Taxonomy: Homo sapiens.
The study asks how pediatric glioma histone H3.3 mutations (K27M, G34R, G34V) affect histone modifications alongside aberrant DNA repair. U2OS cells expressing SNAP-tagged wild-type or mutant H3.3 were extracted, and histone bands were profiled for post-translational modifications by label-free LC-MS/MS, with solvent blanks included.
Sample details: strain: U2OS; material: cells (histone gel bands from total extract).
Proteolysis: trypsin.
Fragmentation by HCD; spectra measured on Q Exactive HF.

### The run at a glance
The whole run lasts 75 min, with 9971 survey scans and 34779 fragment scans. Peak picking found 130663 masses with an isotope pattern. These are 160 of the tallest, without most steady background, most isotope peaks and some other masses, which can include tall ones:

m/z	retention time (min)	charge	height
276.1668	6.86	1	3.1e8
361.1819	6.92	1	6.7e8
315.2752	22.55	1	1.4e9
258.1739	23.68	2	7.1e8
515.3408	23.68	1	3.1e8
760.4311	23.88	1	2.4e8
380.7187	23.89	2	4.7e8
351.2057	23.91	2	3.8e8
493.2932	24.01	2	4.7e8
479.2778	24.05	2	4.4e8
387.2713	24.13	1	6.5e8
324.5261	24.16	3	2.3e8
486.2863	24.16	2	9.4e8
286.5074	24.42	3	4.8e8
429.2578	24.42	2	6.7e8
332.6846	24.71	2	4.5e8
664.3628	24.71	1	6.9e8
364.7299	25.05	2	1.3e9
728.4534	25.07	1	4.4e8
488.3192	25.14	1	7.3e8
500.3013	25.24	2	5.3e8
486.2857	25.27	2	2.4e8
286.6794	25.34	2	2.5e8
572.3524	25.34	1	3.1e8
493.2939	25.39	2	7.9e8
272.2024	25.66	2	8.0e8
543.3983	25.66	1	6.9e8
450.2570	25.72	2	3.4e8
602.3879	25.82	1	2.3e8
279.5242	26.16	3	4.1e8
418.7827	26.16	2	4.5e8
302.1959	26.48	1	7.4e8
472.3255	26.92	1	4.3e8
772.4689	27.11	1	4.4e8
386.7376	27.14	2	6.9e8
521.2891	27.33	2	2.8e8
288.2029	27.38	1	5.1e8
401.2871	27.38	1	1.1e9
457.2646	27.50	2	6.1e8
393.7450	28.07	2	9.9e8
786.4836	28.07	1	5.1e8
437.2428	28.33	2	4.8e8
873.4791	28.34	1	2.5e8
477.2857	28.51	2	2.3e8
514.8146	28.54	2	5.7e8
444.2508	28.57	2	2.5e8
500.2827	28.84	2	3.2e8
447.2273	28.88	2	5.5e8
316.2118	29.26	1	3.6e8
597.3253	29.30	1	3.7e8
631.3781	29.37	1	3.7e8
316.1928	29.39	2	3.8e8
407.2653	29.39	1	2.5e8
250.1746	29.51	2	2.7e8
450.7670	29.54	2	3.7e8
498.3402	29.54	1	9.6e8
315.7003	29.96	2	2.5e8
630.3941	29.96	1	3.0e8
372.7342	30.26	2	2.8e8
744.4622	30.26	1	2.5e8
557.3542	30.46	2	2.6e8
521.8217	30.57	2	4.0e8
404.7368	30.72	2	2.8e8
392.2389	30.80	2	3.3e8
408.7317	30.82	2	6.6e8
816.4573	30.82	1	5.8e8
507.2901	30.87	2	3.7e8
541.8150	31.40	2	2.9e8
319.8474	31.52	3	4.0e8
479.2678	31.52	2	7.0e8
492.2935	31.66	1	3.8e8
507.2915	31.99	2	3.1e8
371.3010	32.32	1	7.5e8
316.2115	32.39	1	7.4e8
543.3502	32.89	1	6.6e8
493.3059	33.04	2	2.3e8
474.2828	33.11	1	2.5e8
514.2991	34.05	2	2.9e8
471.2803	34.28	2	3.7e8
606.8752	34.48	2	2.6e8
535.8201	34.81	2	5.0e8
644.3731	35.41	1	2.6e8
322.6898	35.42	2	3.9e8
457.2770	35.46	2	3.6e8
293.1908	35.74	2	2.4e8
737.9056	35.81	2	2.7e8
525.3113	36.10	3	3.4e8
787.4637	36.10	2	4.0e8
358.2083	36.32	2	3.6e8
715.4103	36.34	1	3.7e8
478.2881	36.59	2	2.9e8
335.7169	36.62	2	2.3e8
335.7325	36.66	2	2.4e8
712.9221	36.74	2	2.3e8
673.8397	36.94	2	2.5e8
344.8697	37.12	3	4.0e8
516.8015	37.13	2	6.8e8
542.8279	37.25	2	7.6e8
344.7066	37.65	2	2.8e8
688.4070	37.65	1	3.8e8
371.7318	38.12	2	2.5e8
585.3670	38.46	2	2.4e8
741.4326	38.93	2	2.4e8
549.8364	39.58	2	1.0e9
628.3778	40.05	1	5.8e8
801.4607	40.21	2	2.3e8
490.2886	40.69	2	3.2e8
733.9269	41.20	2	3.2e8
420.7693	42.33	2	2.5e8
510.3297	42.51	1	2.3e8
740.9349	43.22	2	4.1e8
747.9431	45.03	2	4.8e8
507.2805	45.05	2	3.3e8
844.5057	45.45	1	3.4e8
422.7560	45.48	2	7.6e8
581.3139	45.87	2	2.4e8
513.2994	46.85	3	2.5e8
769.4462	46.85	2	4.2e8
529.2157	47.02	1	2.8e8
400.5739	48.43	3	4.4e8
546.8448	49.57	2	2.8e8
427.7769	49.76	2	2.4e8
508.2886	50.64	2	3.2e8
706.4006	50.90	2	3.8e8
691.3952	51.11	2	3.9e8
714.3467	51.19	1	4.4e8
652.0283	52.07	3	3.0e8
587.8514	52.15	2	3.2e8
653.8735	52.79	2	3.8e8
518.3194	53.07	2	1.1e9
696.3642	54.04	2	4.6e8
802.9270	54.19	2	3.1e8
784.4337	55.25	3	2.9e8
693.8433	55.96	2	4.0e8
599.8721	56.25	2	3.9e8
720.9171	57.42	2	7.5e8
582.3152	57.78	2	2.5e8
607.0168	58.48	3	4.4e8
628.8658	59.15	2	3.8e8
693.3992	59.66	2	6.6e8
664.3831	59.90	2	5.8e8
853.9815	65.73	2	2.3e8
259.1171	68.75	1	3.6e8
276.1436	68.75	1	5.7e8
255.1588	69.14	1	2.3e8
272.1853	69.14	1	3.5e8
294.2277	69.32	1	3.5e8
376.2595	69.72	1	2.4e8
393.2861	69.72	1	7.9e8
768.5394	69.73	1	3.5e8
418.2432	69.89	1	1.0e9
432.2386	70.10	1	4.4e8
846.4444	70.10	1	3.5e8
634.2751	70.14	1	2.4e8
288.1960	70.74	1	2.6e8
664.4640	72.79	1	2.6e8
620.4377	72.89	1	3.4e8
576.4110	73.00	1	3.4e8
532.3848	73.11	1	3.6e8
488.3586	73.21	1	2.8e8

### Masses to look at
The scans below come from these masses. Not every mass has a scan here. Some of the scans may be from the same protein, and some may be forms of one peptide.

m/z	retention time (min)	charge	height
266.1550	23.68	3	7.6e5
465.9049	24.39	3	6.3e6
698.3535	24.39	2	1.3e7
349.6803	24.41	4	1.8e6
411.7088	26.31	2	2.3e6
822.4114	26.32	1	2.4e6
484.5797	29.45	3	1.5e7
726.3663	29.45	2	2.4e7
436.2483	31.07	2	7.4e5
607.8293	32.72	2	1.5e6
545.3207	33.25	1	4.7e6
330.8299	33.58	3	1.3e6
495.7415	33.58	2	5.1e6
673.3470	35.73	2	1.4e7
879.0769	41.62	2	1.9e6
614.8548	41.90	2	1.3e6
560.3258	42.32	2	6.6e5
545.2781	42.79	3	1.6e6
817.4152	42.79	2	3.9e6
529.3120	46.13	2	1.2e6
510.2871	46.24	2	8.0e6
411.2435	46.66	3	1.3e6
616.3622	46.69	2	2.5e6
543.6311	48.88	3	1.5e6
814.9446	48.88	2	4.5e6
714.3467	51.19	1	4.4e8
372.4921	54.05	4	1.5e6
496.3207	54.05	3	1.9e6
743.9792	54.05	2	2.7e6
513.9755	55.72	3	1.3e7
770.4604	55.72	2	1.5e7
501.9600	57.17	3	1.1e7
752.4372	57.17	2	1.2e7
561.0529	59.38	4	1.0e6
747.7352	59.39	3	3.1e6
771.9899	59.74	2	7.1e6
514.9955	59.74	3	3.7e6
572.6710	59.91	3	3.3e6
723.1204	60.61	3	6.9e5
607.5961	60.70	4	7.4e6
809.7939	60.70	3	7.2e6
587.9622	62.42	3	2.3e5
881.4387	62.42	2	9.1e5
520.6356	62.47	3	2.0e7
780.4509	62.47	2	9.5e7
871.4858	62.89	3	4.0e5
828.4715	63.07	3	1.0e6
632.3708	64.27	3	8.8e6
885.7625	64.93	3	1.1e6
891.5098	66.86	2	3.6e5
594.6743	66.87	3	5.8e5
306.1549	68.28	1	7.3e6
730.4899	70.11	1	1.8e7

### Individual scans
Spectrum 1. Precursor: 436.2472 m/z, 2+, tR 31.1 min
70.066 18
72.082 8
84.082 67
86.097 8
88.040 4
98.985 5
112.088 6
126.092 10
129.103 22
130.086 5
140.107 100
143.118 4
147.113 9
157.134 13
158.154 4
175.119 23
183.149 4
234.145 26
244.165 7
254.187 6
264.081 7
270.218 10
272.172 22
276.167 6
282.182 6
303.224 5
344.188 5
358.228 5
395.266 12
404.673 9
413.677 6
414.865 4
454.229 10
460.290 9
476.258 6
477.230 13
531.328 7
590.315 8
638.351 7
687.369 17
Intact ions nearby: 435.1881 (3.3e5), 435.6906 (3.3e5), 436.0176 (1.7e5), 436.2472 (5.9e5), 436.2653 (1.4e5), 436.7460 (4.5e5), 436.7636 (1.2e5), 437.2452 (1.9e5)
Ion assignments:
147.113,y1
234.145,y2
477.230,y5
590.315,y6
687.369,y7
344.188,y7^2
282.182,b2
395.266,b3
638.351,b6
129.103,y1-H2O
130.086,y1-NH3
157.134,a1
254.187,a2
454.229,int PIGAD
70.066,immonium P
84.082,immonium K-NH3
86.097,immonium L/I
88.040,immonium D
Proposed peptide: K(+56.03)PIGADSK [fairly high]
Source protein: Four and a half LIM domains protein 1 (FHL1, Q13642)

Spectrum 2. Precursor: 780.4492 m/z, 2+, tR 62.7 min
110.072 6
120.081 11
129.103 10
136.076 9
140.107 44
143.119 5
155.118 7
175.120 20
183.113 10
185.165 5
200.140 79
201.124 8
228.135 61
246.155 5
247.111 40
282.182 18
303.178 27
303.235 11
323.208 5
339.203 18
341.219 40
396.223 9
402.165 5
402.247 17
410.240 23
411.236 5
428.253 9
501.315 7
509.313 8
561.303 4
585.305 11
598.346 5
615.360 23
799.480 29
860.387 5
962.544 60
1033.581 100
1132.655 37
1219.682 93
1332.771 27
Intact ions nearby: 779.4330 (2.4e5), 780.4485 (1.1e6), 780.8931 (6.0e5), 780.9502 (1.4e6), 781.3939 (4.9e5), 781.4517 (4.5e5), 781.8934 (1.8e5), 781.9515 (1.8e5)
Ion assignments:
175.120,y1
246.155,y2
303.178,y3
402.247,y4
501.315,y5
615.360,y6
799.480,y7
962.544,y8
1033.581,y9
1132.655,y10
1219.682,y11
1332.771,y12
228.135,b2
341.219,b3
428.253,b4
323.208,b3-H2O
410.240,b4-H2O
509.313,b5-H2O
200.140,a2
183.113,int LS-H2O
201.124,int LS
561.303,int YK(+56.03)NV
136.076,immonium Y
Proposed peptide: NLLSVAYK(+56.03)NVVGAR [fairly high]
Source protein: 14-3-3 protein gamma (YWHAG, P61981) (or a close relative)

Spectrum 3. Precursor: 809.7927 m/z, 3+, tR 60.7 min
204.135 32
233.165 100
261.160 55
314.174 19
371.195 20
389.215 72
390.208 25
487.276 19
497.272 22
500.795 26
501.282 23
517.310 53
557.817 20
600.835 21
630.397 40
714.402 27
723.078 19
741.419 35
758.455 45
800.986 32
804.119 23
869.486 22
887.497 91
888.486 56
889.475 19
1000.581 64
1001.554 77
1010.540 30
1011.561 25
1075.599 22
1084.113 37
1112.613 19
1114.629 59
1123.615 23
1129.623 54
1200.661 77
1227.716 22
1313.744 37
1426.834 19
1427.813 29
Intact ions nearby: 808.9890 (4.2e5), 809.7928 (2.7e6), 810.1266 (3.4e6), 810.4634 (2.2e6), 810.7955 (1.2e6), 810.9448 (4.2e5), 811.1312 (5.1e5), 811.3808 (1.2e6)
Ion assignments:
204.135,y2
389.215,y4
517.310,y5
630.397,y6
758.455,y7
887.497,y8
1000.581,y9
500.795,y9^2
1129.623,y10
1200.661,y11
600.835,y11^2
1313.744,y12
1426.834,y13
1084.113,y19^2
723.078,y19^3
261.160,b2
390.208,b3
1001.554,b8
501.282,b8^2
1114.629,b9
557.817,b9^2
1227.716,b10
714.402,b12^2
1112.613,b19^2
869.486,y8-H2O
1075.599,y19-NH3^2
1011.561,b17-NH3^2
233.165,a2
804.119,precursor-NH3^3
314.174,int LAE
371.195,int LEQ
Proposed peptide: FLEQQNKILLAELEQLKGQGK [high]
Source protein: Vimentin (VIM, P08670)

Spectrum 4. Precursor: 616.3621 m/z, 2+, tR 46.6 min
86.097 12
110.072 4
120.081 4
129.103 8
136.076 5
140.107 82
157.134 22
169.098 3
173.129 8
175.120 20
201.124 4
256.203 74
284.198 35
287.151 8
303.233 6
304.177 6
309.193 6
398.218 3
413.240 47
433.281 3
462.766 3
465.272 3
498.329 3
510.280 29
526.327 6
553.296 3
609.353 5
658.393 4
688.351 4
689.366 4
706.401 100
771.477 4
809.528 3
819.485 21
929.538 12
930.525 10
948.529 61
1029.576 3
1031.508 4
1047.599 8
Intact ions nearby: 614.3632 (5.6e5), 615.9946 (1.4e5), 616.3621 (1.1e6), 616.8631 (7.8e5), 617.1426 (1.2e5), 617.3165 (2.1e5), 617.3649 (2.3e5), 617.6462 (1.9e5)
Ion assignments:
175.120,y1
510.280,y4
609.353,y5
706.401,y6
948.529,y8
1047.599,y9
284.198,b2
413.240,b3
526.327,b4
930.525,y8-H2O
157.134,a1
256.203,a2
498.329,a4
86.097,immonium L/I
110.072,immonium H
Proposed peptide: K(+56.03)VELPVPTHR [fairly high]
Source protein: Large ribosomal subunit protein uL4m (MRPL4, Q9BYD3)

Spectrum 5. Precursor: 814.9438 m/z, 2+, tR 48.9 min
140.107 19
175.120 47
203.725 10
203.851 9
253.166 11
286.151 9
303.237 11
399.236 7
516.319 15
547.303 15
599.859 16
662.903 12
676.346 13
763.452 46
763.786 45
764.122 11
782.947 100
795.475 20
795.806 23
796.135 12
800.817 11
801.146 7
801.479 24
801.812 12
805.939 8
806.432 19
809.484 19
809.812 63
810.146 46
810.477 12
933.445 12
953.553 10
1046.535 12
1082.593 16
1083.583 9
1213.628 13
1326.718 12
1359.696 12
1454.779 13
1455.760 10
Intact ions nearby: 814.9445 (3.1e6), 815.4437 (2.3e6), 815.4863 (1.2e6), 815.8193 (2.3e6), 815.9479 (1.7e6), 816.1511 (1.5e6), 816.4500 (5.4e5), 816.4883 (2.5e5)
Ion assignments:
175.120,y1
547.303,y4
676.346,y5
933.445,y7
1046.535,y8
1359.696,y10
399.236,b3
953.553,b7
1082.593,b8
1213.628,b9
1326.718,b10
1454.779,b11
286.151,y2-NH3
253.166,b2-NH3
805.939,precursor-H2O^2
806.432,precursor-NH3^2
Proposed peptide: LREK(+56.03)LQEEMLQR [fairly high]
Source protein: Vimentin (VIM, P08670)

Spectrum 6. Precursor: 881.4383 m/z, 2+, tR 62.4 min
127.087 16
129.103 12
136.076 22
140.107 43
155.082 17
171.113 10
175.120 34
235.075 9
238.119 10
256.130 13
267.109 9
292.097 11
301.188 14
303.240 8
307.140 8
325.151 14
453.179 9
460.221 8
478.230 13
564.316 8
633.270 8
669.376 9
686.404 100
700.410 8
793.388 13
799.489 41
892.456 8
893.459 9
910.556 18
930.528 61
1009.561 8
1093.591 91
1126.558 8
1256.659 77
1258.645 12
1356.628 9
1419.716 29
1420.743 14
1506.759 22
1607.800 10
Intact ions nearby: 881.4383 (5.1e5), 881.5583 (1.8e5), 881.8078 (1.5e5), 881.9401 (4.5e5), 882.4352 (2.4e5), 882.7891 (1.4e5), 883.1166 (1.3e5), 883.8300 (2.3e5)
Ion assignments:
175.120,y1
686.404,y5
799.489,y6
930.528,y7
1093.591,y8
1256.659,y9
1419.716,y10
1506.759,y11
1607.800,y12
155.082,b2
256.130,b3
669.376,y5-NH3
238.119,b3-H2O
325.151,b4-H2O
127.087,a2
136.076,immonium Y
Proposed peptide: GPTSYYYMLPMK(+56.03)VR [fairly high]
Source protein: Large ribosomal subunit protein uL4m (MRPL4, Q9BYD3)

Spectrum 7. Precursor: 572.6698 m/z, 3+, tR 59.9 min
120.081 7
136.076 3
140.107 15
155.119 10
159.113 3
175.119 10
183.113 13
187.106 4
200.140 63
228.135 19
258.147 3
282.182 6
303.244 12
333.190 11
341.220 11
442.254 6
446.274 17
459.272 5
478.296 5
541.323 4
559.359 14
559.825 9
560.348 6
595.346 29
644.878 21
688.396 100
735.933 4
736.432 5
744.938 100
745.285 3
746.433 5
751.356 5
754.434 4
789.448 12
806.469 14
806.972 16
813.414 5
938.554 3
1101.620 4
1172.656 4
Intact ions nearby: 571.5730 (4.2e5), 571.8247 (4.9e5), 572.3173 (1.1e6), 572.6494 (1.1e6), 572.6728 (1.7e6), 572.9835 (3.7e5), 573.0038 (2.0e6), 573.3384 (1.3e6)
Against scan 2, this peptide measures about 156.10 Da heavier. Shared peaks include scan 2's b2, b3 and y1.
Ion assignments:
175.119,y1
478.296,y8^2
559.825,y9^2
595.346,y10^2
644.878,y11^2
688.396,y12^2
744.938,y13^2
228.135,b2
341.220,b3
442.254,y4-NH3
541.323,y5-NH3
754.434,y7-NH3
938.554,y8-NH3
1101.620,y9-NH3
1172.656,y10-NH3
735.933,y13-H2O^2
200.140,a2
258.147,int SVA
136.076,immonium Y
736.432,y13-H2O^2+i
Proposed peptide: NLLSVAYK(+56.03)NVVGARR [fairly high]
Source protein: 14-3-3 protein gamma (YWHAG, P61981) (or a close relative)

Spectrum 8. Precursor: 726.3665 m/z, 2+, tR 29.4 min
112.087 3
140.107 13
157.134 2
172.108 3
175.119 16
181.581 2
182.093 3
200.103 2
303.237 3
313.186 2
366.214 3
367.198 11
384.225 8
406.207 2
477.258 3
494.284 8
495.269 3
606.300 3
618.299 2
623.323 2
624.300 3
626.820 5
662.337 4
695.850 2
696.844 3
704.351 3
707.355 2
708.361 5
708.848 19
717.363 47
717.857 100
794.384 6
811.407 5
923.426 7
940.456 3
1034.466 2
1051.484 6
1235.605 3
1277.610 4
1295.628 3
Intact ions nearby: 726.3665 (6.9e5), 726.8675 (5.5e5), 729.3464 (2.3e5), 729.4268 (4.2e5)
Ion assignments:
175.119,y1
494.284,y3
623.323,y4
811.407,y6
406.207,y6^2
940.456,y7
626.820,y9^2
662.337,y10^2
200.103,b2
384.225,b3
1277.610,b10
477.258,y3-NH3
606.300,y4-NH3
794.384,y6-NH3
923.426,y7-NH3
1051.484,y8-NH3
1235.605,y9-NH3
618.299,y9-NH3^2
182.093,b2-H2O
366.214,b3-H2O
367.198,b3-NH3
624.300,b5-NH3
172.108,a2
717.363,precursor-H2O^2
717.857,precursor-NH3^2
313.186,int K(+56.03)Q
112.087,immonium R-NH3
Proposed peptide: QAK(+56.03)QESTEYRR [fairly high]
Source protein: Vimentin (VIM, P08670)

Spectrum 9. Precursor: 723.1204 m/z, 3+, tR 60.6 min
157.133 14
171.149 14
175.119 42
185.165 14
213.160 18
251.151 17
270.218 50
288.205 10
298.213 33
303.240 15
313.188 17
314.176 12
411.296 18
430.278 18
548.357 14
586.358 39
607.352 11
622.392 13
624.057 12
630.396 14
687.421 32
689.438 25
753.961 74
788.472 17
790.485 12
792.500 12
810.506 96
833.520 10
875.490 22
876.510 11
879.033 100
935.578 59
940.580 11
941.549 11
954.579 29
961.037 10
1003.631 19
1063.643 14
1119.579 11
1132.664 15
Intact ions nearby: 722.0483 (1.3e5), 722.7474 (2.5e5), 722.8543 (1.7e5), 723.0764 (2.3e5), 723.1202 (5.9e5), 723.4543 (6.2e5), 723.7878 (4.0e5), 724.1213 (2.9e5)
Ion assignments:
175.119,y1
288.205,y2
689.438,y11^2
753.961,y12^2
810.506,y13^2
879.033,y14^2
586.358,y14^3
935.578,y15^2
624.057,y15^3
298.213,b2
411.296,b3
548.357,b4
790.485,b6
940.580,b15^2
1063.643,y9-NH3
157.133,a1
270.218,a2
251.151,int IH
Proposed peptide: K(+56.03)LIHLEIK(+56.03)PAIRNQIIR [low]
Source protein: Dual specificity mitogen-activated protein kinase kinase 1 (MAP2K1, Q02750) (or a close relative), if the peptide is right

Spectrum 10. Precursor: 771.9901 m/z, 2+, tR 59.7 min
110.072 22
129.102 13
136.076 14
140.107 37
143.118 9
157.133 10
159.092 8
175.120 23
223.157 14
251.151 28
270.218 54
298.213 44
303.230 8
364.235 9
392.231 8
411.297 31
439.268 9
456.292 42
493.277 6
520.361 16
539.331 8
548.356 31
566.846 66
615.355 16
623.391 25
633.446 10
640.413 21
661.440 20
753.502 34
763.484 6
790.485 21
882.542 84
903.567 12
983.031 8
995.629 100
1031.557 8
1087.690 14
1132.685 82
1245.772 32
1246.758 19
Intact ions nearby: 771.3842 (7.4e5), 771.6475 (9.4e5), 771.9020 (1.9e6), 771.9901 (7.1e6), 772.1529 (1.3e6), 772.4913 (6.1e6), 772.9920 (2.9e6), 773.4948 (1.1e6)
Ion assignments:
175.120,y1
456.292,y4
640.413,y5
753.502,y6
882.542,y7
995.629,y8
1132.685,y9
566.846,y9^2
1245.772,y10
623.391,y10^2
298.213,b2
411.297,b3
548.356,b4
661.440,b5
790.485,b6
903.567,b7
1087.690,b8
439.268,y4-NH3
157.133,a1
270.218,a2
520.361,a4
633.446,a5
763.484,precursor-NH3^2
223.157,int IH-CO
251.151,int IH
364.235,int LIH
493.277,int IHLE
110.072,immonium H
Proposed peptide: K(+56.03)LIHLEIK(+56.03)PAIR [fairly high]
Source protein: Dual specificity mitogen-activated protein kinase kinase 1 (MAP2K1, Q02750) (or a close relative)

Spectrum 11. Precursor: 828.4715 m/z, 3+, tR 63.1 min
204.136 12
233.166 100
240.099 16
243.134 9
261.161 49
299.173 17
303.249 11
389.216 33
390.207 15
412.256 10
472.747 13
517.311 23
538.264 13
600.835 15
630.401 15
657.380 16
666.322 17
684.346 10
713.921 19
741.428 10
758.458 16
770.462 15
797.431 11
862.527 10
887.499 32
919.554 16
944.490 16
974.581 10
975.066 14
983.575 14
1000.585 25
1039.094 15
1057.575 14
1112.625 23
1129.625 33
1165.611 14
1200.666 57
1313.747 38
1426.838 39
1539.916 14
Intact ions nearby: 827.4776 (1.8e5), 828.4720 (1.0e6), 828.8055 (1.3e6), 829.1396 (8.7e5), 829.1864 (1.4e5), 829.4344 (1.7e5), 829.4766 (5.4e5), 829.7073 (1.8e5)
Compared with scan 3, the neutral mass is about 56.04 Da heavier. Shared peaks include that scan's y7, y8, y9, y10, y11, y11^2, y12 and y13. Shifted by that mass: scan 3's b8 to 1057.575.
Ion assignments:
204.136,y2
389.216,y4
517.311,y5
630.401,y6
758.458,y7
887.499,y8
1000.585,y9
1129.625,y10
1200.666,y11
600.835,y11^2
1313.747,y12
657.380,y12^2
1426.838,y13
713.921,y13^2
1539.916,y14
770.462,y14^2
862.527,y15^2
919.554,y16^2
983.575,y17^2
261.161,b2
390.207,b3
944.490,b7
472.747,b7^2
1057.575,b8
741.428,y7-NH3
974.581,y17-H2O^2
975.066,y17-NH3^2
1039.094,b17-H2O^2
233.166,a2
243.134,int LE
299.173,int NK(+56.03)
412.256,int NK(+56.03)I
Proposed peptide: FLEQQNK(+56.03)ILLAELEQLKGQGK [fairly high]
Source protein: Vimentin (VIM, P08670)

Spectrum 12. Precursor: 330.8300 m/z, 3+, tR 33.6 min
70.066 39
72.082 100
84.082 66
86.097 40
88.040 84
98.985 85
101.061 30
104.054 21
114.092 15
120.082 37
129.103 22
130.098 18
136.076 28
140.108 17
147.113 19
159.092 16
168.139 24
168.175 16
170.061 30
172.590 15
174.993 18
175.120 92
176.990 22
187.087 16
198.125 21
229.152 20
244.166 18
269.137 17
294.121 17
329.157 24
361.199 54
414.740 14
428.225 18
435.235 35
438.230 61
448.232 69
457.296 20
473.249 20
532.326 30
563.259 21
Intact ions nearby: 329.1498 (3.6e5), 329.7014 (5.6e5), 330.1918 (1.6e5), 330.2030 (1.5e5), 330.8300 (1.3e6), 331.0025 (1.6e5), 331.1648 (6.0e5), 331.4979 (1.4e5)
Ion assignments:
175.120,y1
361.199,y2
448.232,y3
563.259,y4
438.230,y7^2
329.157,b3
428.225,b4
172.590,y2-NH3^2
88.040,a1
72.082,immonium V
159.092,immonium W
Proposed peptide: DGRVDSWR [high]
Source protein: DnaJ homolog subfamily C member 8 (DNAJC8, O75937)

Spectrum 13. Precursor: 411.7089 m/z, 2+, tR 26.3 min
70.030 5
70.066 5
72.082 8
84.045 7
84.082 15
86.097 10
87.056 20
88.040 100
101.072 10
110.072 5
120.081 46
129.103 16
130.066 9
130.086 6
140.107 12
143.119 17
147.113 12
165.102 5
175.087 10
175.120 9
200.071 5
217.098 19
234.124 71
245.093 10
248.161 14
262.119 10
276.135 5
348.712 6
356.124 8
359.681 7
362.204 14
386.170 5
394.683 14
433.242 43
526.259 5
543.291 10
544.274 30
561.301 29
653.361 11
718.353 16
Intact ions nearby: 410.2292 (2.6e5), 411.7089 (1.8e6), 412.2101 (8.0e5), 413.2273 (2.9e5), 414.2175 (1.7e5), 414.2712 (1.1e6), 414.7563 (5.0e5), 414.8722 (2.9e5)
Ion assignments:
147.113,y1
248.161,y2
362.204,y3
433.242,y4
561.301,y5
262.119,b2
129.103,y1-H2O
130.086,y1-NH3
543.291,y5-H2O
544.274,y5-NH3
245.093,b2-NH3
87.056,a1
234.124,a2
276.135,int FQ
84.045,immonium Q-NH3
84.082,immonium K-NH3
101.072,immonium Q
120.081,immonium F
Proposed peptide: NFQANTK [high]
Source protein: DnaJ homolog subfamily C member 8 (DNAJC8, O75937)

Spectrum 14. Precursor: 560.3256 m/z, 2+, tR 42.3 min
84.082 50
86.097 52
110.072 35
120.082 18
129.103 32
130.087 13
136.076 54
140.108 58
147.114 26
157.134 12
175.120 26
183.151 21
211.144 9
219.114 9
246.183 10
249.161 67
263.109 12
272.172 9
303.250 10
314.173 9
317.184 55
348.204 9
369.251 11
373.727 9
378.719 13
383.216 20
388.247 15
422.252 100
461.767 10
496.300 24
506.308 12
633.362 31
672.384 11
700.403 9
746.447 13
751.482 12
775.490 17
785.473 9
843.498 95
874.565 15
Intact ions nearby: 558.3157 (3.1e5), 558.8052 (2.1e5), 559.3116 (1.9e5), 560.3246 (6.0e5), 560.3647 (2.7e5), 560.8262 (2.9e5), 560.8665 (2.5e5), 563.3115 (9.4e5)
Ion assignments:
175.120,y1
383.216,y3
496.300,y4
633.362,y5
317.184,y5^2
746.447,y6
373.727,y6^2
843.498,y7
422.252,y7^2
249.161,a2
183.151,int IP-CO
211.144,int IP
348.204,int PLH
86.097,immonium L/I
110.072,immonium H
136.076,immonium Y
Proposed peptide: YIPLHLHAR [high]
Source protein: Pseudouridylate synthase RPUSD4, mitochondrial (RPUSD4, Q96CM3)

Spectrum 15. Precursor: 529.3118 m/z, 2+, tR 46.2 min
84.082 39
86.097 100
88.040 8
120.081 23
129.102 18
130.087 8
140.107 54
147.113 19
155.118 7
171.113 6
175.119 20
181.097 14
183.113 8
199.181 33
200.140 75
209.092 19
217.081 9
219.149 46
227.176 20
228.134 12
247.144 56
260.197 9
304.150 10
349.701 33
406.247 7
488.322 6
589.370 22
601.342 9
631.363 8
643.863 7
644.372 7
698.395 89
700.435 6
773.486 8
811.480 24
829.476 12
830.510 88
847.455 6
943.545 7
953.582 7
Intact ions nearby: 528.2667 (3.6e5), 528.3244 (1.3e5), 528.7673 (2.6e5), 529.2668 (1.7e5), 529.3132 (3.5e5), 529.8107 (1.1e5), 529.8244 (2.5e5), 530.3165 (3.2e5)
Ion assignments:
175.119,y1
601.342,y4
698.395,y5
349.701,y5^2
811.480,y6
406.247,y6^2
247.144,b2
219.149,a2
86.097,immonium L/I
120.081,immonium F
Proposed peptide: VFLPNK(+56.03)QR [fairly high]
Source protein: Serine/threonine-protein kinase B-raf (BRAF, P15056) (or a close relative)

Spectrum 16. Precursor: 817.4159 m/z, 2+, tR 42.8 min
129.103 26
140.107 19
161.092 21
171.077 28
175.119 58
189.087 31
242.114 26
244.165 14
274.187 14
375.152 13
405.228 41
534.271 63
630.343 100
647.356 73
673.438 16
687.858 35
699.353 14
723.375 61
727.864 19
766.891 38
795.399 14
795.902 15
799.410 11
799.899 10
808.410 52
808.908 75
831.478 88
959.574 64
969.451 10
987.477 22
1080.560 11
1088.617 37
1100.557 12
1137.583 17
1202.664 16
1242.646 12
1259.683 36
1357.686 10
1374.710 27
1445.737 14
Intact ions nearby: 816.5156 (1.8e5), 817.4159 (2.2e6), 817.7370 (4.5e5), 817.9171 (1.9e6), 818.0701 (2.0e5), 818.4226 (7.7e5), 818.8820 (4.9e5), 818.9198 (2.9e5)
Ion assignments:
175.119,y1
274.187,y2
405.228,y3
534.271,y4
647.356,y5
831.478,y6
959.574,y7
1088.617,y8
1202.664,y9
1259.683,y10
630.343,y10^2
1374.710,y11
687.858,y11^2
1445.737,y12
723.375,y12^2
766.891,y13^2
189.087,b2
375.152,b4
987.477,b9
1100.557,b10
1242.646,y10-NH3
1357.686,y11-NH3
171.077,b2-H2O
242.114,b3-H2O
161.092,a2
808.410,precursor-H2O^2
808.908,precursor-NH3^2
Proposed peptide: TSADGNEKK(+56.03)IEMVR [fairly high]
Source protein: 14-3-3 protein gamma (YWHAG, P61981)

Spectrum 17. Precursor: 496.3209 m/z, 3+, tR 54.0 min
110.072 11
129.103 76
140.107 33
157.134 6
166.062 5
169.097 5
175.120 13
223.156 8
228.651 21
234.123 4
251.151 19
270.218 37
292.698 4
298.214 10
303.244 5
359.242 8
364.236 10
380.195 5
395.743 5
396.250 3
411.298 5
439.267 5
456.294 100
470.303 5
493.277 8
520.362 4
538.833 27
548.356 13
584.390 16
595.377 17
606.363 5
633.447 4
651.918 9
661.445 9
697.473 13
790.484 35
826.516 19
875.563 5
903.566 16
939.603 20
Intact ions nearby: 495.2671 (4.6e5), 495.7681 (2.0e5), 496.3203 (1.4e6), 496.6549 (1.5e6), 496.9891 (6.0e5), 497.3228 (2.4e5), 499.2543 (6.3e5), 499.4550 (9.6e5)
Compared with scan 10, the neutral mass is about 56.02 Da lighter. The peaks in common include that scan's b2, b3, b4, b5, b6, b7, y1 and y4. Moved by the same mass, divided by the ion's charge: that scan's y5 to 584.390, y6 to 697.473, y7 to 826.516, y8 to 939.603, y9^2 to 538.833.
Ion assignments:
175.120,y1
359.242,y3
456.294,y4
228.651,y4^2
584.390,y5
292.698,y5^2
697.473,y6
826.516,y7
939.603,y8
470.303,y8^2
538.833,y9^2
595.377,y10^2
651.918,y11^2
298.214,b2
411.298,b3
548.356,b4
661.445,b5
790.484,b6
395.743,b6^2
903.566,b7
439.267,y4-NH3
157.134,a1
270.218,a2
520.362,a4
633.447,a5
169.097,int PA
223.156,int IH-CO
251.151,int IH
364.236,int LIH
380.195,int HLE
493.277,int IHLE
110.072,immonium H
Proposed peptide: K(+56.03)LIHLEIKPAIR [medium]; alternatively (+56.03)-KLIHLEIKPAIR [very low]
The peaks do not settle the modification site.
Source protein: Dual specificity mitogen-activated protein kinase kinase 1 (MAP2K1, Q02750) (or a close relative)

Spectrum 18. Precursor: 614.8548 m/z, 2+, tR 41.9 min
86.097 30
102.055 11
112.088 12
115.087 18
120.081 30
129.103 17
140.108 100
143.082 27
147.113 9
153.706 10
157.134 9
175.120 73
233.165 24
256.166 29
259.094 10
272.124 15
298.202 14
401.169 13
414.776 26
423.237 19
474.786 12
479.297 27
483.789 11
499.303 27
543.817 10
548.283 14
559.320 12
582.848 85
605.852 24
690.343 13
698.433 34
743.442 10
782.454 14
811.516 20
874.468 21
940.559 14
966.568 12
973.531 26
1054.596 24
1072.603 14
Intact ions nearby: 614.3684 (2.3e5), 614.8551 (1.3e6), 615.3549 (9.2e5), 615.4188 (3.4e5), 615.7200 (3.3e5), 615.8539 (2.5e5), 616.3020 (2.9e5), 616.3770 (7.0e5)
Ion assignments:
175.120,y1
414.776,y6^2
479.297,y7^2
543.817,y8^2
143.082,b2
272.124,b3
401.169,b4
1054.596,b9
698.433,y5-NH3
811.516,y6-NH3
940.559,y7-NH3
115.087,a2
605.852,precursor-H2O^2
86.097,immonium L/I
102.055,immonium E
112.088,immonium R-NH3
Proposed peptide: AAEELSK(+56.03)LRR [low]
Source protein: Programmed cell death 6-interacting protein (PDCD6IP, Q8WUM4), if the peptide is right

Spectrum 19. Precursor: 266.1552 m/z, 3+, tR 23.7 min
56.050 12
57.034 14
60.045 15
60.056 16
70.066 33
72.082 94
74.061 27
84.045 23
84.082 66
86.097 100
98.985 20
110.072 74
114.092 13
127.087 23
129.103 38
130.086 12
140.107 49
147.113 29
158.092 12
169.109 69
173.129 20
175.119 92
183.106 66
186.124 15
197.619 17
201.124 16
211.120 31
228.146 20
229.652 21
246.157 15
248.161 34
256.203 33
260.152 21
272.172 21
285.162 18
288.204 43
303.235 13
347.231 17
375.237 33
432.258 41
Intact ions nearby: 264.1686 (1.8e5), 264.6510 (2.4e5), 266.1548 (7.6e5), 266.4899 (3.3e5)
Ion assignments:
175.119,y1
288.204,y2
375.237,y3
432.258,y4
285.162,y5^2
228.146,b2
183.106,b3^2
158.092,y1-NH3
211.120,b2-NH3
260.152,precursor-H2O^3
173.129,int SI-CO
201.124,int SI
60.045,immonium S
86.097,immonium L/I
110.072,immonium H
Proposed peptide: ARHGSIR [high]
Source protein: Large ribosomal subunit protein uL4m (MRPL4, Q9BYD3)

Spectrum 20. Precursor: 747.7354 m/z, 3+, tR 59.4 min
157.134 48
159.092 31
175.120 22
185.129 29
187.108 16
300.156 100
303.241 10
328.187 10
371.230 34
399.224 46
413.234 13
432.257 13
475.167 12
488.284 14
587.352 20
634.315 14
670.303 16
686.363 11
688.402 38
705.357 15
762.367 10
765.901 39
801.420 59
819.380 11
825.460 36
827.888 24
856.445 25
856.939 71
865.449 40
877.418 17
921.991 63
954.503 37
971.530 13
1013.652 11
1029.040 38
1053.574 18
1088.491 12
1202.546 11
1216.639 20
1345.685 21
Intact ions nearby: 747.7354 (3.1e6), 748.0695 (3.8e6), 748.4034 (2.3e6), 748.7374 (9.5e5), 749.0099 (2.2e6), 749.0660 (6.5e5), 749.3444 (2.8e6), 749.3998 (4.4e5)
Ion assignments:
175.120,y1
488.284,y3
587.352,y4
688.402,y5
825.460,y6
413.234,y6^2
954.503,y7
1053.574,y8
1216.639,y9
1345.685,y10
765.901,y12^2
801.420,y13^2
865.449,y14^2
921.991,y15^2
971.530,y16^2
1029.040,y17^2
686.363,y17^3
185.129,b2
300.156,b3
399.224,b4
856.445,y14-H2O^2
856.939,y14-NH3^2
157.134,a2
371.230,a4
328.187,int LDV
Proposed peptide: ALDVIQAGKEYVEHTVK(+56.03)ER [fairly high]
Source protein: DnaJ homolog subfamily C member 8 (DNAJC8, O75937)

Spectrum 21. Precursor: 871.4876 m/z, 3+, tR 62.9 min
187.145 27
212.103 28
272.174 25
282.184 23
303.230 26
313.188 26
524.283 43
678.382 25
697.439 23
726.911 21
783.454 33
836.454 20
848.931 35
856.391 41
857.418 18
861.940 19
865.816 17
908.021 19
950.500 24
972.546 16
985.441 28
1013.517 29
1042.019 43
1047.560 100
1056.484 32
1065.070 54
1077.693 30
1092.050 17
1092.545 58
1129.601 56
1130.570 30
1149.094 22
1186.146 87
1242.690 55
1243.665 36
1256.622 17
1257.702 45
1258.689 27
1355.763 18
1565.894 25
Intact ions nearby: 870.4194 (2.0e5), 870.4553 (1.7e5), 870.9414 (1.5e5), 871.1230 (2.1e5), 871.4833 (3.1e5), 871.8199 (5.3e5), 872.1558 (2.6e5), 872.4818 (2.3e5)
Ion assignments:
836.454,y7
950.500,y8
1047.560,y9
524.283,y9^2
1257.702,y11
1065.070,y19^2
1129.601,y20^2
1186.146,y21^2
1242.690,b11
1355.763,b12
678.382,b12^2
726.911,b13^2
1565.894,b14
783.454,b14^2
865.816,precursor-NH3^3
212.103,int PN
Proposed peptide: KLLEGEESRISLPLPNFSSLNLR [fairly high]
Source protein: Vimentin (VIM, P08670)

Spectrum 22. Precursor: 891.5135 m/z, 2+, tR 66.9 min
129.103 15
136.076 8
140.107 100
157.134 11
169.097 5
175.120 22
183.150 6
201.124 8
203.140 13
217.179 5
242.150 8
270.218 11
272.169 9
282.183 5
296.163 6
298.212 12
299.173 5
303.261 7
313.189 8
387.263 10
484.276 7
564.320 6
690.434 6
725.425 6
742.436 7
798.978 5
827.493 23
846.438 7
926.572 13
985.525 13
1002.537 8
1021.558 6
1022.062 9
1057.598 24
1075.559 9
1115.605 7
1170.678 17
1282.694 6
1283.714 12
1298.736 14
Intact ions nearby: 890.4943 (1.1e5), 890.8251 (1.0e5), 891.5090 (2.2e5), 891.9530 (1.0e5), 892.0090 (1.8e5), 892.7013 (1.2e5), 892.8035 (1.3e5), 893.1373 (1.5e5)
Ion assignments:
175.120,y1
690.434,y5
827.493,y6
926.572,y7
1057.598,y8
1170.678,y9
1298.736,y10
484.276,b4
725.425,b6
1075.559,b9-NH3
Proposed peptide: ADLK(+56.03)QLMVHAFIK(+56.03)R [fairly high]
Source protein: Dual specificity mitogen-activated protein kinase kinase 1 (MAP2K1, Q02750)

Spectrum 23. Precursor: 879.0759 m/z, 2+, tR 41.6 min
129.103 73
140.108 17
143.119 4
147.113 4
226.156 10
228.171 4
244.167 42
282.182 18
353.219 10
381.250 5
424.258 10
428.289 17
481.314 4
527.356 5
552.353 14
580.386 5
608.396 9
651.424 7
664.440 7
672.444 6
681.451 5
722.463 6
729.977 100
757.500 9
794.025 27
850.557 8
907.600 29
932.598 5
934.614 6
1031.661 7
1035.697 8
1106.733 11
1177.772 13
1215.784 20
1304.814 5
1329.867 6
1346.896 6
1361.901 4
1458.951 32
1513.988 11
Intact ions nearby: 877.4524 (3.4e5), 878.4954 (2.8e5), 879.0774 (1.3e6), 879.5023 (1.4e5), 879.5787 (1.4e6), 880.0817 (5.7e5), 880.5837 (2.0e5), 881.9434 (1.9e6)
Ion assignments:
147.113,y1
244.167,y2
651.424,b6
722.463,b7
932.598,b9
129.103,y1-H2O
226.156,y2-H2O
228.171,a2
Proposed peptide: AK(+56.03)LKPGAPLKPKLNPK selected as M+1 [very low]; alternatively AKLK(+56.03)PGAPLKPKLNPK selected as M+1 [very low]
The peaks do not settle the modification site.
Source protein: Filamin-B (FLNB, O75369), if the peptide is right

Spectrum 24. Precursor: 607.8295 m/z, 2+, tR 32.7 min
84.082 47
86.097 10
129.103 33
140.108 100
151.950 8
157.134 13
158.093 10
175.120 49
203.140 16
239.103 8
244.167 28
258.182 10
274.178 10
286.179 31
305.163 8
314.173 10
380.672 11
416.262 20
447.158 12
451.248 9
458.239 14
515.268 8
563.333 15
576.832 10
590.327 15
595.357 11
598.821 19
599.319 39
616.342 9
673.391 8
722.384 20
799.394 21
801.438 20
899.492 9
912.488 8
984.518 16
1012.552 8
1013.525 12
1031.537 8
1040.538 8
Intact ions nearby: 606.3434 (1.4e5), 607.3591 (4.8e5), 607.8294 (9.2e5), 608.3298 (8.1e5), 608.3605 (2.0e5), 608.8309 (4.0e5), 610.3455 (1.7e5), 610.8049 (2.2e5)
Ion assignments:
175.120,y1
416.262,y4
616.342,y6
451.248,y8^2
314.173,b2
599.319,b4
799.394,b6
912.488,b7
1040.538,b9
158.093,y1-NH3
157.134,a1
286.179,a2
1012.552,a9
598.821,precursor-H2O^2
86.097,immonium L/I
Proposed peptide: K(+56.03)EREAELGAR [medium]
Source protein: Polyadenylate-binding protein 1 (PABPC1, P11940) (or a close relative), if the peptide is right

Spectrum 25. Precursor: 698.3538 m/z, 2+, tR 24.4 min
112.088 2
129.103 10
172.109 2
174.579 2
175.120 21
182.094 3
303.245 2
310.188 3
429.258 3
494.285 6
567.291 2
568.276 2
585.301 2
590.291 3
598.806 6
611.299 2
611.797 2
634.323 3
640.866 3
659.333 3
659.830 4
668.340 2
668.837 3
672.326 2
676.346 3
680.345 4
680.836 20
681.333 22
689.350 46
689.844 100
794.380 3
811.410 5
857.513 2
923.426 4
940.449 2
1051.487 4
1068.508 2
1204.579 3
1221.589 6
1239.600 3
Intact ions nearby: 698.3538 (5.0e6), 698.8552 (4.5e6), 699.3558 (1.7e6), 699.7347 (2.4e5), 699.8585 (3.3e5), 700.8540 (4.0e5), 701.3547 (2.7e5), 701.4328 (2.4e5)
Relative to scan 8, this peptide measures about 56.03 Da lighter. The peaks in common include that scan's y1, y3, y6 and y7. Shifted by that mass, divided by the ion's charge: scan 8's b10 to 1221.589, y9^2 to 598.806, y10^2 to 634.323.
Ion assignments:
175.120,y1
494.285,y3
811.410,y6
940.449,y7
1068.508,y8
598.806,y9^2
634.323,y10^2
585.301,b5
1221.589,b10
611.299,b10^2
794.380,y6-NH3
923.426,y7-NH3
1051.487,y8-NH3
590.291,y9-NH3^2
182.094,b2-H2O
310.188,b3-H2O
567.291,b5-H2O
568.276,b5-NH3
172.109,a2
689.350,precursor-H2O^2
689.844,precursor-NH3^2
112.088,immonium R-NH3
611.797,b10^2+i
Proposed peptide: QAKQESTEYRR [high]
Source protein: Vimentin (VIM, P08670)

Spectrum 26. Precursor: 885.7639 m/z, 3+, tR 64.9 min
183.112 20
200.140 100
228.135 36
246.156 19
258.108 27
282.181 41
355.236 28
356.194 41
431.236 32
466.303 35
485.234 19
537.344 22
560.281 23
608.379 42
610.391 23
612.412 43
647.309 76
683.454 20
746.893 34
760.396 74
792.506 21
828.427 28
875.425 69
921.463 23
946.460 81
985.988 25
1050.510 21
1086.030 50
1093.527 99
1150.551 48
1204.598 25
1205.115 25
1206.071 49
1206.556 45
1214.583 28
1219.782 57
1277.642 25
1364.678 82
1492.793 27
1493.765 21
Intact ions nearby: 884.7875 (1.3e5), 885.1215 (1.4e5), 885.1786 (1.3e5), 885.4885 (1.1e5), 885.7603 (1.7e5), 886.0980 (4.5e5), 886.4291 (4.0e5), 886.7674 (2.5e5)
Ion assignments:
431.236,y4
560.281,y5
647.309,y6
760.396,y7
875.425,y8
946.460,y9
1093.527,y10
1277.642,y11
1364.678,y12
1492.793,y13
746.893,y13^2
828.427,y14^2
921.463,y15^2
985.988,y16^2
1050.510,y17^2
1086.030,y18^2
1150.551,y19^2
1214.583,y20^2
228.135,b2
356.194,b3
485.234,b4
1206.071,y20-NH3^2
200.140,a2
258.108,int QE
Proposed peptide: NLQEAEEWYKSK(+56.03)FADLSEAANR [fairly high]
Source protein: Vimentin (VIM, P08670)

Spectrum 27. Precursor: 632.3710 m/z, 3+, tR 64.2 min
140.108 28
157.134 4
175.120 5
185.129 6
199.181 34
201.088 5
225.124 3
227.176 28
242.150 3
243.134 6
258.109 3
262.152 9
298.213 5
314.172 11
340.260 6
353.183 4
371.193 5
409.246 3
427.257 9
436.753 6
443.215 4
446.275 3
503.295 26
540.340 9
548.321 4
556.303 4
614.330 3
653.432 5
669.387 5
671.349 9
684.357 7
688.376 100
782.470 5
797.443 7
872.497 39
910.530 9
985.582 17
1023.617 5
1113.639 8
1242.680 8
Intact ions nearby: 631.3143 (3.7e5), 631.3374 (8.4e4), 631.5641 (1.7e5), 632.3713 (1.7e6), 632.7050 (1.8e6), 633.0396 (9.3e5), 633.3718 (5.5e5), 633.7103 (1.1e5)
Ion assignments:
175.120,y1
262.152,y2
446.275,y3
503.295,y4
688.376,y6
872.497,y7
436.753,y7^2
985.582,y8
1113.639,y9
1242.680,y10
227.176,b2
340.260,b3
540.340,b5
782.470,b7
910.530,b8
1023.617,b9
614.330,y5-NH3
671.349,y6-NH3
548.321,y9-H2O^2
669.387,y11-H2O^2
199.181,a2
157.134,int LA-CO
185.129,int LA
201.088,int AE
225.124,int EL-H2O
242.150,int QL
243.134,int EL
258.109,int EQ
298.213,int LK(+56.03)
314.172,int LAE
353.183,int LEQ-H2O
371.193,int LEQ
427.257,int LLAE
443.215,int AELE
Proposed peptide: ILLAELEQLK(+56.03)GQGK(+56.03)SR [fairly high]
Source protein: Vimentin (VIM, P08670)

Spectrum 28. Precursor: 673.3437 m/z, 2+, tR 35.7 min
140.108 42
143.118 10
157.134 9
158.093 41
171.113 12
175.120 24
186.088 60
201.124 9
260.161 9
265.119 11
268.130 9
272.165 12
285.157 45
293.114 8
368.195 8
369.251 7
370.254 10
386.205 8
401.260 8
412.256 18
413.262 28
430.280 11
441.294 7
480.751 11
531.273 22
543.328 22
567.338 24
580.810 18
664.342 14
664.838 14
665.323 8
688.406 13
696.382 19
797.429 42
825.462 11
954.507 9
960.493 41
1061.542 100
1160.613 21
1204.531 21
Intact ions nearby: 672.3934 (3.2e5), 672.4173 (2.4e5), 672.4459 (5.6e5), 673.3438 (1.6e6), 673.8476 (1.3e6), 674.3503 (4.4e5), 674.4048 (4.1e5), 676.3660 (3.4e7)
Relative to scan 20, this peptide measures about 895.51 Da lighter. Shared peaks include scan 20's y1, y5, y6 and y7.
Ion assignments:
175.120,y1
688.406,y5
825.462,y6
954.507,y7
293.114,b2
158.093,y1-NH3
265.119,a2
664.342,precursor-H2O^2
664.838,precursor-H2O^2+i
Proposed peptide: EYVEHTVK(+56.03)ER [medium]
Source protein: DnaJ homolog subfamily C member 8 (DNAJC8, O75937), if the peptide is right

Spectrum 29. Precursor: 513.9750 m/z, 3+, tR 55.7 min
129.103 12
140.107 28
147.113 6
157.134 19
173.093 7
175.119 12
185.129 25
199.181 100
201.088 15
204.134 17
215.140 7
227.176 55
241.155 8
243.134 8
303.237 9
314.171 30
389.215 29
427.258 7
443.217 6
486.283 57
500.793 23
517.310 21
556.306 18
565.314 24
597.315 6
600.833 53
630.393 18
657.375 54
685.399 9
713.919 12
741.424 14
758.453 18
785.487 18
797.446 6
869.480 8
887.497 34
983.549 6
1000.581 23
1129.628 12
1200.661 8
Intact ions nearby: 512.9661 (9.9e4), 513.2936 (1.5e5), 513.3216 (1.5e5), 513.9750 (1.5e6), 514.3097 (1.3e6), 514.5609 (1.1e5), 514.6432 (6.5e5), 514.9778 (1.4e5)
Compared with scan 3, this peptide measures about 887.45 Da lighter. Shared peaks include scan 3's y6, y7, y8, y9, y9^2, y10, y11 and y11^2. Moved by the same mass: that scan's b9 to 227.176 (b2 here).
Ion assignments:
147.113,y1
204.134,y2
389.215,y4
517.310,y5
630.393,y6
758.453,y7
887.497,y8
1000.581,y9
500.793,y9^2
1129.628,y10
565.314,y10^2
1200.661,y11
600.833,y11^2
657.375,y12^2
713.919,y13^2
227.176,b2
129.103,y1-H2O
741.424,y7-NH3
869.480,y8-H2O
983.549,y9-NH3
556.306,y10-H2O^2
199.181,a2
157.134,int LA-CO
173.093,int AE-CO
185.129,int LA
201.088,int AE
215.140,int EL-CO
243.134,int EL
314.171,int LAE
427.258,int LLAE
443.217,int AELE
Proposed peptide: ILLAELEQLKGQGK [high]
Source protein: Vimentin (VIM, P08670)

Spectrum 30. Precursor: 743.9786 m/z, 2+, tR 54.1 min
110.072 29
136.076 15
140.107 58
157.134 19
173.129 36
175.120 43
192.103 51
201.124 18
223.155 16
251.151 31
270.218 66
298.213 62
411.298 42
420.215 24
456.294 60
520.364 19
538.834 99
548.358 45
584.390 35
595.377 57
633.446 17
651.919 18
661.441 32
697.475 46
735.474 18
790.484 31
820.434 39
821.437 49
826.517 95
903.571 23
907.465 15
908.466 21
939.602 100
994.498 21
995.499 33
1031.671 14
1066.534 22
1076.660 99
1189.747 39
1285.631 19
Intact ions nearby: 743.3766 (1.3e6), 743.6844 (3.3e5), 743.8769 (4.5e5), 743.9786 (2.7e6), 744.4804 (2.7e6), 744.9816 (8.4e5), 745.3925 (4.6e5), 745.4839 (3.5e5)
Against scan 10, the neutral mass is about 56.02 Da lighter. Shared peaks include that scan's b2, b3, b4, b5, b6, b7, y1 and y4. Moved by the same mass: scan 10's b8 to 1031.671, y5 to 584.390, y6 to 697.475, y7 to 826.517, y8 to 939.602.
Ion assignments:
175.120,y1
456.294,y4
584.390,y5
697.475,y6
826.517,y7
939.602,y8
1076.660,y9
538.834,y9^2
1189.747,y10
595.377,y10^2
651.919,y11^2
298.213,b2
411.298,b3
548.358,b4
661.441,b5
790.484,b6
903.571,b7
1031.671,b8
157.134,a1
270.218,a2
520.364,a4
633.446,a5
223.155,int IH-CO
251.151,int IH
110.072,immonium H
Proposed peptide: K(+56.03)LIHLEIKPAIR [fairly high]
Source protein: Dual specificity mitogen-activated protein kinase kinase 1 (MAP2K1, Q02750) (or a close relative)

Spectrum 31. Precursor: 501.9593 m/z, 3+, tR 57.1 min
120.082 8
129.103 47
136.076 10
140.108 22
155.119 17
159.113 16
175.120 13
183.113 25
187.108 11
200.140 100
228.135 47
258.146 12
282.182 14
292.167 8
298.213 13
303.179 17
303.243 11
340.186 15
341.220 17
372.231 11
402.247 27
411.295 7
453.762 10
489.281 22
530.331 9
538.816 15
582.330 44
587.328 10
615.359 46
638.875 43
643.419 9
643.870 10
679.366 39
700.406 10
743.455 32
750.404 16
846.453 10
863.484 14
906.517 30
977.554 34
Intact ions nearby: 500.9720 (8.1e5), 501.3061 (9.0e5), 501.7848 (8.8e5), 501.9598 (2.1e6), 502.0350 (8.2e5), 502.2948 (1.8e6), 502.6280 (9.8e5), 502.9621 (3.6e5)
Against scan 2, this peptide measures about 56.03 Da lighter. The peaks in common include scan 2's b2, b3, y1, y3, y4 and y6. Shifted by that mass: that scan's y7 to 743.455, y8 to 906.517, y9 to 977.554.
Ion assignments:
175.120,y1
303.179,y3
402.247,y4
615.359,y6
743.455,y7
372.231,y7^2
906.517,y8
453.762,y8^2
977.554,y9
489.281,y9^2
538.816,y10^2
582.330,y11^2
638.875,y12^2
228.135,b2
341.220,b3
200.140,a2
159.113,int SV-CO
187.108,int SV
258.146,int SVA
292.167,int YK
136.076,immonium Y
Proposed peptide: NLLSVAYKNVVGAR [high]
Source protein: 14-3-3 protein gamma (YWHAG, P61981) (or a close relative)

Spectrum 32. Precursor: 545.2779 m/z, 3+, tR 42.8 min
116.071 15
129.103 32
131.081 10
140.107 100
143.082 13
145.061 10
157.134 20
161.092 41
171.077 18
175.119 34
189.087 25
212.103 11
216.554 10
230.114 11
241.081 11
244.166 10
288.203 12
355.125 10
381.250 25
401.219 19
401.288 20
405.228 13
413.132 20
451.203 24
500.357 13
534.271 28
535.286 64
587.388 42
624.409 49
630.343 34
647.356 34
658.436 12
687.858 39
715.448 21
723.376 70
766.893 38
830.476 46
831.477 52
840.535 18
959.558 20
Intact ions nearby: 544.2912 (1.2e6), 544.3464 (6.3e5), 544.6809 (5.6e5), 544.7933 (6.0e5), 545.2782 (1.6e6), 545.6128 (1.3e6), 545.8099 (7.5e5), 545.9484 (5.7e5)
Same neutral mass as scan 16, at another charge and at about the same time. Shared peaks include scan 16's y3, y4, y5, y6, y10^2, y11^2, y12^2 and y13^2.
Ion assignments:
175.119,y1
405.228,y3
534.271,y4
647.356,y5
831.477,y6
630.343,y10^2
687.858,y11^2
723.376,y12^2
766.893,y13^2
189.087,b2
171.077,b2-H2O
161.092,a2
Proposed peptide: TSADGNEKK(+56.03)IEMVR [fairly high]
Source protein: 14-3-3 protein gamma (YWHAG, P61981)

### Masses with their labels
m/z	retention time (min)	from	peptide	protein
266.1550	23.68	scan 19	ARHGSIR	MRPL4
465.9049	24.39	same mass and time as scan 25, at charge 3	QAKQESTEYRR	VIM
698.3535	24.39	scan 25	QAKQESTEYRR	VIM
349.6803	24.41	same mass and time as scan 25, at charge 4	QAKQESTEYRR	VIM
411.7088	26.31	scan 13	NFQANTK	DNAJC8
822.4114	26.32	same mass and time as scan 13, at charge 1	NFQANTK	DNAJC8
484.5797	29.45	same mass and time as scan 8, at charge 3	QAK(+56.03)QESTEYRR	VIM
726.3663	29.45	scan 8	QAK(+56.03)QESTEYRR	VIM
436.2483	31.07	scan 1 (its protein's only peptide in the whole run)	K(+56.03)PIGADSK	FHL1 (rests on one peptide)
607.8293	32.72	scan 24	K(+56.03)EREAELGAR (uncertain)	PABPC1 (or a close relative), if the peptide is right
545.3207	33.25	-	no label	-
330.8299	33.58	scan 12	DGRVDSWR	DNAJC8
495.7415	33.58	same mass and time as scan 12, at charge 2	DGRVDSWR	DNAJC8
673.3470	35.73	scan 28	EYVEHTVK(+56.03)ER (uncertain)	DNAJC8, if the peptide is right
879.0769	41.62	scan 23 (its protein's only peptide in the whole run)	AK(+56.03)LKPGAPLKPKLNPK selected as M+1 (only a guess)	FLNB, if the peptide is right (rests on one peptide)
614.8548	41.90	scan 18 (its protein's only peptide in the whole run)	AAEELSK(+56.03)LRR (only a guess)	PDCD6IP, if the peptide is right (rests on one peptide)
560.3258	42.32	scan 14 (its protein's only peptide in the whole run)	YIPLHLHAR	RPUSD4 (rests on one peptide)
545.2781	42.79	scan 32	TSADGNEKK(+56.03)IEMVR	YWHAG
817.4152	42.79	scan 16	TSADGNEKK(+56.03)IEMVR	YWHAG
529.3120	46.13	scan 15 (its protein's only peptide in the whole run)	VFLPNK(+56.03)QR	BRAF (or a close relative) (rests on one peptide)
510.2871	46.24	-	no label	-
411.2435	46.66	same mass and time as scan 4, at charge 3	K(+56.03)VELPVPTHR	MRPL4
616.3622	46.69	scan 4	K(+56.03)VELPVPTHR	MRPL4
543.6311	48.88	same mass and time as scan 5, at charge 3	LREK(+56.03)LQEEMLQR	VIM
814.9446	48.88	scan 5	LREK(+56.03)LQEEMLQR	VIM
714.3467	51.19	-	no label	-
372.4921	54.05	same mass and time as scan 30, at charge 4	K(+56.03)LIHLEIKPAIR	MAP2K1 (or a close relative)
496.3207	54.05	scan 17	K(+56.03)LIHLEIKPAIR (site uncertain)	MAP2K1 (or a close relative)
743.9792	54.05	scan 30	K(+56.03)LIHLEIKPAIR	MAP2K1 (or a close relative)
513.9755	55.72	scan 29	ILLAELEQLKGQGK	VIM
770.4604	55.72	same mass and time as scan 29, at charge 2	ILLAELEQLKGQGK	VIM
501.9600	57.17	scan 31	NLLSVAYKNVVGAR	YWHAG (or a close relative)
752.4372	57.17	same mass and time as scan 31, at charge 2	NLLSVAYKNVVGAR	YWHAG (or a close relative)
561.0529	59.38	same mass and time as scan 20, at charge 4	ALDVIQAGKEYVEHTVK(+56.03)ER	DNAJC8
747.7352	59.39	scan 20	ALDVIQAGKEYVEHTVK(+56.03)ER	DNAJC8
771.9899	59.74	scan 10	K(+56.03)LIHLEIK(+56.03)PAIR	MAP2K1 (or a close relative)
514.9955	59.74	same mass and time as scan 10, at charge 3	K(+56.03)LIHLEIK(+56.03)PAIR	MAP2K1 (or a close relative)
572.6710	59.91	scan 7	NLLSVAYK(+56.03)NVVGARR	YWHAG (or a close relative)
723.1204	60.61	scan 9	K(+56.03)LIHLEIK(+56.03)PAIRNQIIR (only a guess)	MAP2K1 (or a close relative), if the peptide is right
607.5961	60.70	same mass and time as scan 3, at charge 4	FLEQQNKILLAELEQLKGQGK	VIM
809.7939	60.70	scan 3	FLEQQNKILLAELEQLKGQGK	VIM
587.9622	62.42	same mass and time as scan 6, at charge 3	GPTSYYYMLPMK(+56.03)VR	MRPL4
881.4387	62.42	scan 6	GPTSYYYMLPMK(+56.03)VR	MRPL4
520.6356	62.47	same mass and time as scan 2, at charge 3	NLLSVAYK(+56.03)NVVGAR	YWHAG (or a close relative)
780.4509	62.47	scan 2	NLLSVAYK(+56.03)NVVGAR	YWHAG (or a close relative)
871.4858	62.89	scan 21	KLLEGEESRISLPLPNFSSLNLR	VIM
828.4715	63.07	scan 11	FLEQQNK(+56.03)ILLAELEQLKGQGK	VIM
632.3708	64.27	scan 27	ILLAELEQLK(+56.03)GQGK(+56.03)SR	VIM
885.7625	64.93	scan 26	NLQEAEEWYKSK(+56.03)FADLSEAANR	VIM
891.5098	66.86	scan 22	ADLK(+56.03)QLMVHAFIK(+56.03)R	MAP2K1
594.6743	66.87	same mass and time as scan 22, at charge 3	ADLK(+56.03)QLMVHAFIK(+56.03)R	MAP2K1
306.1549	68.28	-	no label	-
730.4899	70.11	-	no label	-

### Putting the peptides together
- Scans 2, 7, 16, 31 and 32: 3 peptides of 14-3-3 protein gamma (YWHAG, P61981). These scans cover residues 43-57 and 70-83 of its 247 residues. 2 of the peptides could also come from a close relative.
- Scans 3, 5, 8, 11, 21, 25, 26, 27 and 29: 7 peptides of Vimentin (VIM, P08670). These scans cover residues 123-145, 185-196, 283-304, 311-321 and 402-424 of its 466 residues.
- Scans 4, 6 and 19: 3 peptides of Large ribosomal subunit protein uL4m (MRPL4, Q9BYD3). These scans cover residues 50-59, 136-142 and 157-170 of its 311 residues.
- Scans 10, 17, 22 and 30: 2 peptides of Dual specificity mitogen-activated protein kinase kinase 1 (MAP2K1, Q02750). These scans cover residues 97-108 and 350-363 of its 393 residues. 1 of the peptides could also come from a close relative. Scan 9 may belong here too.
- Scans 12, 13 and 20: 3 peptides of DnaJ homolog subfamily C member 8 (DNAJC8, O75937). These scans cover residues 119-137 and 217-231 of its 253 residues. Scan 28 may belong here too.